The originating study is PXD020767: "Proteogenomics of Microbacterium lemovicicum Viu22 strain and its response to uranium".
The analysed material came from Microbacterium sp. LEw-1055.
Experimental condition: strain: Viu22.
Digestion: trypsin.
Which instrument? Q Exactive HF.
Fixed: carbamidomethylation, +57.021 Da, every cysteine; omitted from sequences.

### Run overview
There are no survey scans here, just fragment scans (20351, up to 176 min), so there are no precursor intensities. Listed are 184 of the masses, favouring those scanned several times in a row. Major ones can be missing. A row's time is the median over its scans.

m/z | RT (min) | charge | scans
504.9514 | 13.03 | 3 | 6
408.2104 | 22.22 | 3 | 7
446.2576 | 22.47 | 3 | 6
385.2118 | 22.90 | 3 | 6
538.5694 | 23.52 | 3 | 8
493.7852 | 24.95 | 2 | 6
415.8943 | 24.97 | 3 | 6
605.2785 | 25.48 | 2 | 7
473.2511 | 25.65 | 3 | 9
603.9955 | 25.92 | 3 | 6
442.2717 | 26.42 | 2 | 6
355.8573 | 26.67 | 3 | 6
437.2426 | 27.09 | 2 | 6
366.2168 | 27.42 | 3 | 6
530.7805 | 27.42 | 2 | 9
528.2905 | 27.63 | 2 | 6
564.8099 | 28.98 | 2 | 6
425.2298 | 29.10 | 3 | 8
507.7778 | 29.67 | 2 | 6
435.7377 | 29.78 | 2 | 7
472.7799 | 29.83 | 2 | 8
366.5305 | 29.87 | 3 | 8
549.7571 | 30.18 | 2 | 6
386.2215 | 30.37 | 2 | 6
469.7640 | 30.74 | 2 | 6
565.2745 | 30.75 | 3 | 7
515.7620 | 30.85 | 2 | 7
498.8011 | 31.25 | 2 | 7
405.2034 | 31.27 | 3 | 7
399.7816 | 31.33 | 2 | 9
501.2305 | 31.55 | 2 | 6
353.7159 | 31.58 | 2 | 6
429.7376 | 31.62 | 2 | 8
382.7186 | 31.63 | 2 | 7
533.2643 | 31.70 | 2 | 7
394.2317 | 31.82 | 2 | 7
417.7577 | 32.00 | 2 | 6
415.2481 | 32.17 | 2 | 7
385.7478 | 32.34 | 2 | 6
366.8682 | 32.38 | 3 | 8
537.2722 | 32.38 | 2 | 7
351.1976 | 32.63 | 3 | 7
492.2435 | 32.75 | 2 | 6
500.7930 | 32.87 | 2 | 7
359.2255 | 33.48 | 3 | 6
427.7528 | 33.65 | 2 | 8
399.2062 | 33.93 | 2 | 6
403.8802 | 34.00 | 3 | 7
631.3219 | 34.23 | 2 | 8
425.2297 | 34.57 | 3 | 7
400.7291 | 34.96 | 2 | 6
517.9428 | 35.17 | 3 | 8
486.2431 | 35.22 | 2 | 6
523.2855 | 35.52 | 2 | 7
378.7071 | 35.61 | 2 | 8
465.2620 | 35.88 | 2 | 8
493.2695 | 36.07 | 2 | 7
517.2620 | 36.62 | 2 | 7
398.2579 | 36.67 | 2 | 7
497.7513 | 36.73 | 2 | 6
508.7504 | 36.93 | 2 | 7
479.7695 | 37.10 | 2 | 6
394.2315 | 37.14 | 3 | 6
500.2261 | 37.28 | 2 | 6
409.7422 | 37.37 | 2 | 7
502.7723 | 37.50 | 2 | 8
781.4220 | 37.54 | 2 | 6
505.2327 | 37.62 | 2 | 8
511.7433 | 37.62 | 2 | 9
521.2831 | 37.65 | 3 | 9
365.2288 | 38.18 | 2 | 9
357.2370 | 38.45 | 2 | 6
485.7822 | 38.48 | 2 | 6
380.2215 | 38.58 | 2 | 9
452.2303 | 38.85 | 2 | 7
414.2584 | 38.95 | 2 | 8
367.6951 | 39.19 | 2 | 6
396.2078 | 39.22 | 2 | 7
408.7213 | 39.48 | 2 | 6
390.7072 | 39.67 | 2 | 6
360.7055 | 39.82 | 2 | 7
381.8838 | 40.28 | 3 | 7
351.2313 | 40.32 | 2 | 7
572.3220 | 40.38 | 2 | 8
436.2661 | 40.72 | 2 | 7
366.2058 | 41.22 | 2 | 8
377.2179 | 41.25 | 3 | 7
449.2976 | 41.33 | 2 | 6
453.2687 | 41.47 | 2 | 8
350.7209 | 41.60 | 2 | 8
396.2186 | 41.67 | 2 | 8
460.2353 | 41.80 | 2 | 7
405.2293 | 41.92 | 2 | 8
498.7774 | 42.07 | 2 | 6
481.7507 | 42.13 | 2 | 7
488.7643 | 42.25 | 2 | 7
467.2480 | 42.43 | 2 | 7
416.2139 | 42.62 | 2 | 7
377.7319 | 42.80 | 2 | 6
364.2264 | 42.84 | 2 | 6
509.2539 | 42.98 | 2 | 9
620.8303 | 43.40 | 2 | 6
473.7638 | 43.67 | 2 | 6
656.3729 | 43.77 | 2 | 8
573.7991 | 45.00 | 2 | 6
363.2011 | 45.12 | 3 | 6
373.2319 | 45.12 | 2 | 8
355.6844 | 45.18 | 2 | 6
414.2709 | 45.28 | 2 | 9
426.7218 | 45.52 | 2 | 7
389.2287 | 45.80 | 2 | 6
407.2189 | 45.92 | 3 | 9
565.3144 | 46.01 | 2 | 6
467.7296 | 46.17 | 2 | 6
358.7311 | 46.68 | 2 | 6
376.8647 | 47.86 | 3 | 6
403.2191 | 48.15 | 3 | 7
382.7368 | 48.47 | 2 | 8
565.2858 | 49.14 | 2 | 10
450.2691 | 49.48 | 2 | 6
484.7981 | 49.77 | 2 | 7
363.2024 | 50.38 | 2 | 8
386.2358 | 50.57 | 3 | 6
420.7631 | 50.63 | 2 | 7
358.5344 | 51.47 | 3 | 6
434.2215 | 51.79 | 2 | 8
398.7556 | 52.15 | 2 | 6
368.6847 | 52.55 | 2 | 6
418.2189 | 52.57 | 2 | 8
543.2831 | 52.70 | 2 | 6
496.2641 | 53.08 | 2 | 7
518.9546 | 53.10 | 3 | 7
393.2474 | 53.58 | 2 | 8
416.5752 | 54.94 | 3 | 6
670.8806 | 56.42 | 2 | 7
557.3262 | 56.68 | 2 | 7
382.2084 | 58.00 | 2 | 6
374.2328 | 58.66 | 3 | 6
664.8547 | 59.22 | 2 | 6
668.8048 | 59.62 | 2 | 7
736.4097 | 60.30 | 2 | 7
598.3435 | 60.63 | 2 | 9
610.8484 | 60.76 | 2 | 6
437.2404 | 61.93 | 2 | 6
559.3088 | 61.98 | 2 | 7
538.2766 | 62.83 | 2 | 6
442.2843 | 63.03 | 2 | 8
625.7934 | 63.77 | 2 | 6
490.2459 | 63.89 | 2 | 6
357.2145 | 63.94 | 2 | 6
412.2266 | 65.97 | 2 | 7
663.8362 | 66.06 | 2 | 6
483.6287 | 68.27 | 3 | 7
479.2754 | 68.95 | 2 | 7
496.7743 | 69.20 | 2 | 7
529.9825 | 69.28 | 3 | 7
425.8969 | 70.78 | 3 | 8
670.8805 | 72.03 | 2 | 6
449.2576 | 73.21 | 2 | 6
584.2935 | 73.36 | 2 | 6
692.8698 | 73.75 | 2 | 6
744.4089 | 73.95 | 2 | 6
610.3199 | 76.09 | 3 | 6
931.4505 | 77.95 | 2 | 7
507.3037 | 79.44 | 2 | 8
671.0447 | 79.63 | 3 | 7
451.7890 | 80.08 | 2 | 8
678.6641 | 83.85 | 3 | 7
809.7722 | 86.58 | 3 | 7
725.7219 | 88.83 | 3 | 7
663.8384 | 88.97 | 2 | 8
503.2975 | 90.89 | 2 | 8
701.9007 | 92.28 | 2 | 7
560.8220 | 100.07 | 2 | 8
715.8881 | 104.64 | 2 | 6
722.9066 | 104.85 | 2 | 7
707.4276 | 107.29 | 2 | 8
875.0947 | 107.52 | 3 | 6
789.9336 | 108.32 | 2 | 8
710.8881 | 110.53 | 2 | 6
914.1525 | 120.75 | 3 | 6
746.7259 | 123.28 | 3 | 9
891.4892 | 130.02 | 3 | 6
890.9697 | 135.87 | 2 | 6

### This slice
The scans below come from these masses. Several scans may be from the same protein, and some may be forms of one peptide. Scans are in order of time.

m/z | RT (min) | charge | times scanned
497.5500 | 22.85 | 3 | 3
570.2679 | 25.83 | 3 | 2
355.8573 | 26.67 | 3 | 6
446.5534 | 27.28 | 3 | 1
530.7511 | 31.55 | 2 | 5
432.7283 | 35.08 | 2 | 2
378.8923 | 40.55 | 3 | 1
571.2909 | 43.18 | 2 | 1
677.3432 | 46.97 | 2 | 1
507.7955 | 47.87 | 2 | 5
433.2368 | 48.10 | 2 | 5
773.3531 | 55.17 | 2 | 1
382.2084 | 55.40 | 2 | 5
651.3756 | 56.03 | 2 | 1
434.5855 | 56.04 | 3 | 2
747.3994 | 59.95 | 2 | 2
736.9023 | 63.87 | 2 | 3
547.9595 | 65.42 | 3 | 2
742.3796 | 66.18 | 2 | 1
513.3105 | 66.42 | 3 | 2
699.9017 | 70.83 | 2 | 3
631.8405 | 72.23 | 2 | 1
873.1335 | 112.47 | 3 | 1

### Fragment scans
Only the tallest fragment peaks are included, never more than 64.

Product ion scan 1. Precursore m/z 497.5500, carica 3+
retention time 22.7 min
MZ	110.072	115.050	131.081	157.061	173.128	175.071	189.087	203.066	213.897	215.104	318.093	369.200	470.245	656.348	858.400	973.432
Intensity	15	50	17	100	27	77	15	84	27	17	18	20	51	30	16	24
Peptide call: SDDTVDSDSVTHGR (firm)
Ions assigned:
Imm-H: 110.072
a2: 175.071
b2: 203.066
VD internal: 215.104
b3: 318.093
y3: 369.200
y4: 470.245
y6: 656.348
y8: 858.400
y9: 973.432

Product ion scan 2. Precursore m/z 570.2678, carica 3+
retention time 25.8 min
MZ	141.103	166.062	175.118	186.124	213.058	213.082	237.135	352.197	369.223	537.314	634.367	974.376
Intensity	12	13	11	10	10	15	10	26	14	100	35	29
Peptide call: GGEGRDEASDTPPAPPR (good)
Ions assigned:
y1: 175.118
y3-NH3: 352.197
y3: 369.223
y5: 537.314
y6: 634.367
b10: 974.376

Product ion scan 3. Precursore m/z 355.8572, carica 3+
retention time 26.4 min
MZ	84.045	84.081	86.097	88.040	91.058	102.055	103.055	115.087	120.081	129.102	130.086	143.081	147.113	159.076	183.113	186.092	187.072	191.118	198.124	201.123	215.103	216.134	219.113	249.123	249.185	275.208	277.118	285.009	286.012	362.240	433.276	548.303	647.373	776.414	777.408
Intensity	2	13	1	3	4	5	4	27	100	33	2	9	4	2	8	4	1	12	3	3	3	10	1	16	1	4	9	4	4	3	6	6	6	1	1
Peptide call: AAFEVDASKK (firm)
Ions assigned:
Imm-E-H2O: 84.045
Imm-K-NH3: 84.081
Imm-D: 88.040
Imm-E: 102.055
a2: 115.087
Imm-F: 120.081
y1-H2O: 129.102
y1-NH3: 130.086
b2: 143.081
y1: 147.113
AS internal: 159.076
DA internal: 187.072
AF-CO internal: 191.118
SK-H2O internal: 198.124
VD internal: 215.103
SK internal: 216.134
AF internal: 219.113
FE-CO internal: 249.123
y2: 275.208
FE internal: 277.118
y3: 362.240
y4: 433.276
y5: 548.303
y6: 647.373
y7: 776.414

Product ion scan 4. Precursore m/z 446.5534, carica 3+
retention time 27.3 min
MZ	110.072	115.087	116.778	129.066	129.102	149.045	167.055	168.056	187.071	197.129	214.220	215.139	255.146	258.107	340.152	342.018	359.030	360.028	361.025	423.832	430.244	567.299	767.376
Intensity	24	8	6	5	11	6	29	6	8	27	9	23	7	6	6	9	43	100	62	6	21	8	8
Peptide call: ELDAAAEAHGTPR (good)
Ions assigned:
Imm-H: 110.072
a2: 215.139
y2-NH3: 255.146
DAA internal: 258.107
b3-H2O: 340.152
y4: 430.244
y5: 567.299
y7: 767.376

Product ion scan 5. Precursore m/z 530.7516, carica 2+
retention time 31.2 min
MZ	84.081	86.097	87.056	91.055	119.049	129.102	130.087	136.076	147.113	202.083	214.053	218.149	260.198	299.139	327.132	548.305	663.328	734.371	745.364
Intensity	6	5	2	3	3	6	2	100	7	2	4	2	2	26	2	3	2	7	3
Peptide call: YYADSSNLK (firm)
Protein: Peptide ABC transporter substrate-binding protein (MTE01_19260, A0A4Y3QLL3, Microbacterium testaceum)
Ions assigned:
Imm-K-NH3: 84.081
Imm-L/I: 86.097
Imm-N: 87.056
y1-H2O: 129.102
y1-NH3: 130.087
Imm-Y: 136.076
y1: 147.113
SN internal: 202.083
y2: 260.198
a2: 299.139
b2: 327.132
y5: 548.305
y6: 663.328
y7: 734.371

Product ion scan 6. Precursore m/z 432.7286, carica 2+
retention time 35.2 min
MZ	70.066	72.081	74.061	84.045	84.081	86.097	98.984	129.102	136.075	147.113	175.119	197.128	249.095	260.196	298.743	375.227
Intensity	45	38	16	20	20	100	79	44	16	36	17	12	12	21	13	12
Peptide call: M[Oxidation]TLQDLK (firm)
Ions assigned:
Imm-T: 74.061
Imm-Q-NH3: 84.045
Imm-K-NH3: 84.081
Imm-L/I: 86.097
y1-H2O: 129.102
y1: 147.113
b2: 249.095
y2: 260.196
y3: 375.227

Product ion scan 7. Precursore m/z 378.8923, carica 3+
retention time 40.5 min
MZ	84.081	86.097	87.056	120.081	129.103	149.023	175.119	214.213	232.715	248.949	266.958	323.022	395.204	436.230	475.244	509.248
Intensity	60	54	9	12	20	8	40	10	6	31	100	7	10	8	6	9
Peptide call: KILISANGYR (good)
Ions assigned:
Imm-K-NH3: 84.081
Imm-L/I: 86.097
Imm-N: 87.056
y1: 175.119
y3: 395.204
y4: 509.248

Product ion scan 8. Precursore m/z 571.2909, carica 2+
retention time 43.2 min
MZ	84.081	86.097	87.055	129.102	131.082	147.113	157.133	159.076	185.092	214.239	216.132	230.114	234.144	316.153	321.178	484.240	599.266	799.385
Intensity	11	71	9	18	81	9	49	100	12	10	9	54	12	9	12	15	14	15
Peptide call: SAAITVDYSSK (firm)
Ions assigned:
Imm-K-NH3: 84.081
Imm-L/I: 86.097
y1-H2O: 129.102
a2: 131.082
y1: 147.113
b2: 159.076
y2-H2O: 216.132
b3: 230.114
y2: 234.144
TVD internal: 316.153
y3: 321.178
y4: 484.240
y5: 599.266
y7: 799.385

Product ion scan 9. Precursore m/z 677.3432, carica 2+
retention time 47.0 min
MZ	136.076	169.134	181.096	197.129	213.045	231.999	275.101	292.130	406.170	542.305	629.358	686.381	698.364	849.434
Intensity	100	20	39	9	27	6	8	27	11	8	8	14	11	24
Peptide call: YQNVYGPGQSLK (good)
Ions assigned:
Imm-Y: 136.076
b2-NH3: 275.101
b2: 292.130
b3: 406.170
y6: 629.358
y7: 686.381
y8: 849.434

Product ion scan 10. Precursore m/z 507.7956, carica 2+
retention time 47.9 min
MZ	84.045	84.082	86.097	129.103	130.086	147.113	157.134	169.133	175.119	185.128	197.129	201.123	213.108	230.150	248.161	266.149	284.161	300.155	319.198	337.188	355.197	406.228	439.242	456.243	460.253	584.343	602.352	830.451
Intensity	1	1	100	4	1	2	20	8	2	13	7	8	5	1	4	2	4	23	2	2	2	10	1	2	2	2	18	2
Peptide call: IADIPVSATK (firm)
Ions assigned:
Imm-K-NH3: 84.082
Imm-L/I: 86.097
y1-H2O: 129.103
y1-NH3: 130.086
y1: 147.113
a2: 157.134
PV-CO internal: 169.133
b2: 185.128
PV internal: 197.129
y2-H2O: 230.150
y2: 248.161
PVS-H2O internal: 266.149
PVS internal: 284.161
b3: 300.155
y3: 319.198
PVSA internal: 355.197
y4: 406.228
PVSAT internal: 456.243
y6-H2O: 584.343
y6: 602.352
y8: 830.451

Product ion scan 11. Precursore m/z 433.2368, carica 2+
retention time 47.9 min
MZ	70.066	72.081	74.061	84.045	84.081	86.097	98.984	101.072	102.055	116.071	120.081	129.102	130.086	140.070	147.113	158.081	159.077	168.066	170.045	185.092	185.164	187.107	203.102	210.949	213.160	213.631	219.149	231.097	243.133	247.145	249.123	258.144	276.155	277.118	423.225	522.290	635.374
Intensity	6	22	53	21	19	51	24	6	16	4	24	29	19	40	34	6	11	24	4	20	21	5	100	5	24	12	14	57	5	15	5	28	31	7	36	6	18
Peptide call: TEIVFEK (firm)
Ions assigned:
Imm-V: 72.081
a1: 74.061
Imm-E-H2O: 84.045
Imm-K-NH3: 84.081
Imm-L/I: 86.097
Imm-E: 102.055
Imm-F: 120.081
y1-H2O: 129.102
y1-NH3: 130.086
y1: 147.113
IV-CO internal: 185.164
a2: 203.102
IV internal: 213.160
VF-CO internal: 219.149
b2: 231.097
EI internal: 243.133
VF internal: 247.145
FE-CO internal: 249.123
y2-H2O: 258.144
y2: 276.155
FE internal: 277.118
y3: 423.225
y4: 522.290
y5: 635.374

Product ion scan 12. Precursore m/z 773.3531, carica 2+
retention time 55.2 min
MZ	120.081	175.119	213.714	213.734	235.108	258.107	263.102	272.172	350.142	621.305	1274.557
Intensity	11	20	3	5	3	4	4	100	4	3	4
Peptide call: FDGEALYEHPDPR (good)
Protein: a variant or close relative of 1,4-alpha-glucan branching protein GlgB (glgB, A0ACD4B1G8, Microbacterium maritypicum)
Ions assigned:
Imm-F: 120.081
y1: 175.119
a2: 235.108
GEA internal: 258.107
b2: 263.102
y2: 272.172
y5: 621.305
b11: 1274.557

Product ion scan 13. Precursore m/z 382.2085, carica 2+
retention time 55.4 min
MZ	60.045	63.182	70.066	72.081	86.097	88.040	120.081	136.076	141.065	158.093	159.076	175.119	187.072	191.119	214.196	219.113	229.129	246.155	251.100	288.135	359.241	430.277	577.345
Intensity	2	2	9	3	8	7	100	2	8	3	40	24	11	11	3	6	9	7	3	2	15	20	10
Peptide call: DAFALAR (firm)
Protein: 1,4-alpha-glucan branching protein GlgB (glgB, A0ACD4B1G8, Microbacterium maritypicum)
Ions assigned:
Imm-L/I: 86.097
a1: 88.040
Imm-F: 120.081
y1-NH3: 158.093
a2: 159.076
y1: 175.119
b2: 187.072
AF-CO internal: 191.119
AF internal: 219.113
y2-NH3: 229.129
y2: 246.155
y3: 359.241
y4: 430.277
y5: 577.345

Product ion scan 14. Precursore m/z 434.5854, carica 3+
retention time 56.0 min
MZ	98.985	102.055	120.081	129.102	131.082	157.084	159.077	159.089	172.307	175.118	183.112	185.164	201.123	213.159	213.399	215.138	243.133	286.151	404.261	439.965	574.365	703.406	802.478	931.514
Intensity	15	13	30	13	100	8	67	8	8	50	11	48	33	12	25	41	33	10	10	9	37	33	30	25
Peptide call: SAVIEVEGLTKR (firm)
Ions assigned:
Imm-E: 102.055
a2: 131.082
b2: 159.077
y1: 175.118
VI-CO internal: 185.164
VI internal: 213.159
LT internal: 215.138
IE internal: 243.133
y3: 404.261
y5: 574.365
y6: 703.406
y7: 802.478
y8: 931.514

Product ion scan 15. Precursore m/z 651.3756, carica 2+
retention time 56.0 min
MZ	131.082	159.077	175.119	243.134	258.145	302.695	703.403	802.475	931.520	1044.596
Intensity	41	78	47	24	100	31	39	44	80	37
The same neutral mass as scan 14, in a different charge state and at about the same time. Recurring here: scan 14's b2, y1, y6, y7 and y8.
Peptide call: SAVIEVEGLTKR (firm)
Ions assigned:
a2: 131.082
b2: 159.077
y1: 175.119
IE internal: 243.134
b3: 258.145
y6: 703.403
y7: 802.475
y8: 931.520
y9: 1044.596

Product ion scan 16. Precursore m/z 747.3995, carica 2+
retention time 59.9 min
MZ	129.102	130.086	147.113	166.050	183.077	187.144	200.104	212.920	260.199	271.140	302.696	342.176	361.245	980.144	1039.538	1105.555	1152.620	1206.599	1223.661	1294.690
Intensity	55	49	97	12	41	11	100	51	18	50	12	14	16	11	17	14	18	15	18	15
Peptide call: AQAALQEAGATVTLK + a sodium ion in place of a proton (+21.982 Da) (site open) (good)
Ions assigned:
y1-H2O: 129.102
y1-NH3: 130.086
y1: 147.113
b2-NH3: 183.077
b2: 200.104
y2: 260.199
b3: 271.140
b4: 342.176
y3: 361.245
y10: 1039.538
y11: 1152.620
y12: 1223.661
y13: 1294.690

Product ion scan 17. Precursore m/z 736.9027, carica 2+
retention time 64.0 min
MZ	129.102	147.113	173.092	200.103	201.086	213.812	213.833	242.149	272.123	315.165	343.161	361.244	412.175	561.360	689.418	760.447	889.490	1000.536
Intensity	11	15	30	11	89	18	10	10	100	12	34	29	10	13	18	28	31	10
Peptide call: AQ[Deamidated]AALQEAGATVTLK (firm)
Ions assigned:
y1-H2O: 129.102
y1: 147.113
a2: 173.092
AGA internal: 200.103
b2: 201.086
LQ internal: 242.149
b3: 272.123
a4: 315.165
b4: 343.161
y3: 361.244
y5: 561.360
y7: 689.418
y8: 760.447
y9: 889.490
y10-NH3: 1000.536

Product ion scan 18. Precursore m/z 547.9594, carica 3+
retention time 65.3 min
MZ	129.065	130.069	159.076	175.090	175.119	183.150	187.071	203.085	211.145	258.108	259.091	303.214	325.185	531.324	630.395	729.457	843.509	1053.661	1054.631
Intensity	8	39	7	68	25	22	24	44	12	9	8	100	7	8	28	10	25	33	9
Peptide call: MAAGEEPLNVVIDKR (firm)
Ions assigned:
AG internal: 129.065
GE-CO internal: 159.076
a2: 175.090
y1: 175.119
PL-CO internal: 183.150
GE internal: 187.071
b2: 203.085
PL internal: 211.145
AGE internal: 258.108
EE internal: 259.091
y2: 303.214
PLN internal: 325.185
y4: 531.324
y5: 630.395
y6: 729.457
y7: 843.509

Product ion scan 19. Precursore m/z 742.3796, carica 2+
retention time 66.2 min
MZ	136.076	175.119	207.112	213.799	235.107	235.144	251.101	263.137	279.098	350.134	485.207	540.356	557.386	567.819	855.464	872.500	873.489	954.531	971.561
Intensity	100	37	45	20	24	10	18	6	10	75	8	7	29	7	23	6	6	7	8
Peptide call: YADYVAEDIRIR (firm)
Ions assigned:
Imm-Y: 136.076
y1: 175.119
a2: 207.112
b2: 235.107
YV-CO internal: 235.144
DY-CO internal: 251.101
YV internal: 263.137
DY internal: 279.098
b3: 350.134
y4-NH3: 540.356
y4: 557.386
y9++: 567.819
y7-NH3: 855.464
y7: 872.500
y8-NH3: 954.531
y8: 971.561

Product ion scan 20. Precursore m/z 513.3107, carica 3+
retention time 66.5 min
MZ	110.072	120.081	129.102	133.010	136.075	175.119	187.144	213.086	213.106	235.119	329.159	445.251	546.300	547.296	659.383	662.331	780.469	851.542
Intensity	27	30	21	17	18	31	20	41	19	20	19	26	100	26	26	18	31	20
Peptide call: VRLIPGSGVITVNGR (good)
Ions assigned:
b2-NH3++: 120.081
y1: 175.119
y3-NH3: 329.159
y4: 445.251
y5: 546.300
y6: 659.383
b8: 780.469

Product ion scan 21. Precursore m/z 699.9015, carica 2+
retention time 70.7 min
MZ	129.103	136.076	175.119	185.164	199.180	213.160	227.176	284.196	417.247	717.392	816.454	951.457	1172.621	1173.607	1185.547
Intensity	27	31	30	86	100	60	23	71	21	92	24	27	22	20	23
Peptide call: LLGAEVVPVTTGSR (good)
Protein: Tryptophan synthase beta chain (trpB, A0A2T7WGB8, Microbacterium testaceum)
Ions assigned:
y1: 175.119
a2: 199.180
b2: 227.176
b3: 284.196
y7: 717.392
y8: 816.454
y12: 1172.621

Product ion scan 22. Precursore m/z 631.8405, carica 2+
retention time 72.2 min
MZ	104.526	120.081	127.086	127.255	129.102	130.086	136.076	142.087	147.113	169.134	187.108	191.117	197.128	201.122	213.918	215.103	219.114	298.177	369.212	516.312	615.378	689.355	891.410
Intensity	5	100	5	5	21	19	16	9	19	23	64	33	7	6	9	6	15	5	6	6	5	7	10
Peptide call: DVGGGYVVANLAK (good)
Ions assigned:
y1-H2O: 129.102
y1-NH3: 130.086
Imm-Y: 136.076
y1: 147.113
a2: 187.108
y2-NH3: 201.122
b2: 215.103
y5: 516.312
y6: 615.378

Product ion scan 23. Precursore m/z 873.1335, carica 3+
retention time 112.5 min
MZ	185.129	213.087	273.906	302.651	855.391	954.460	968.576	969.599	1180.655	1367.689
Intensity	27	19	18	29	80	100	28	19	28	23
Peptide call: RTPGADDAAVLALDAPDPEALLAQVK (tentative)
Ions assigned:
LA internal: 185.129
PD internal: 213.087
b9: 855.391
b10: 954.460
y9: 968.576
y11: 1180.655

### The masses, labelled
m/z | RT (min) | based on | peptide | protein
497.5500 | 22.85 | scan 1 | SDDTVDSDSVTHGR | -
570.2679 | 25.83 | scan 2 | GGEGRDEASDTPPAPPR | -
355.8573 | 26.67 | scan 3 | AAFEVDASKK | -
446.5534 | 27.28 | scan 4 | ELDAAAEAHGTPR | -
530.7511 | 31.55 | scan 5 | YYADSSNLK | Peptide ABC transporter substrate-binding protein (A0A4Y3QLL3)
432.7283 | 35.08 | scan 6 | M[Oxidation]TLQDLK | -
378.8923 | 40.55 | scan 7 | KILISANGYR | -
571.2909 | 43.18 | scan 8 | SAAITVDYSSK | -
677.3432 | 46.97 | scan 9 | YQNVYGPGQSLK | -
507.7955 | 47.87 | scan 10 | IADIPVSATK | -
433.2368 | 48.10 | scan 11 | TEIVFEK | -
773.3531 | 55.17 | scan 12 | FDGEALYEHPDPR | a variant or close relative of glgB
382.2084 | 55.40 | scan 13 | DAFALAR | glgB
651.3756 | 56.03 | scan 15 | SAVIEVEGLTKR | -
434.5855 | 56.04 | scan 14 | SAVIEVEGLTKR | -
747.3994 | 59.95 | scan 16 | AQAALQEAGATVTLK and a sodium ion in place of a proton (+21.982 Da), position not fixed by the fragments | -
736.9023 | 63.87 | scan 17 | AQ[Deamidated]AALQEAGATVTLK | -
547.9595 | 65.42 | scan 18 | MAAGEEPLNVVIDKR | -
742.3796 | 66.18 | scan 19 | YADYVAEDIRIR | -
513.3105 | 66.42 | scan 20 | VRLIPGSGVITVNGR | -
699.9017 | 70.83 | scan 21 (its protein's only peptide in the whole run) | LLGAEVVPVTTGSR | trpB (rests on one peptide)
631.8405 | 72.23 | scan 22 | DVGGGYVVANLAK | -
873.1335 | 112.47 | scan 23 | RTPGADDAAVLALDAPDPEALLAQVK (uncertain) | -

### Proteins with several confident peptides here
- Scans 12 and 13: 2 peptides of 1,4-alpha-glucan branching protein GlgB (glgB, A0ACD4B1G8, Microbacterium maritypicum) or of its close relatives.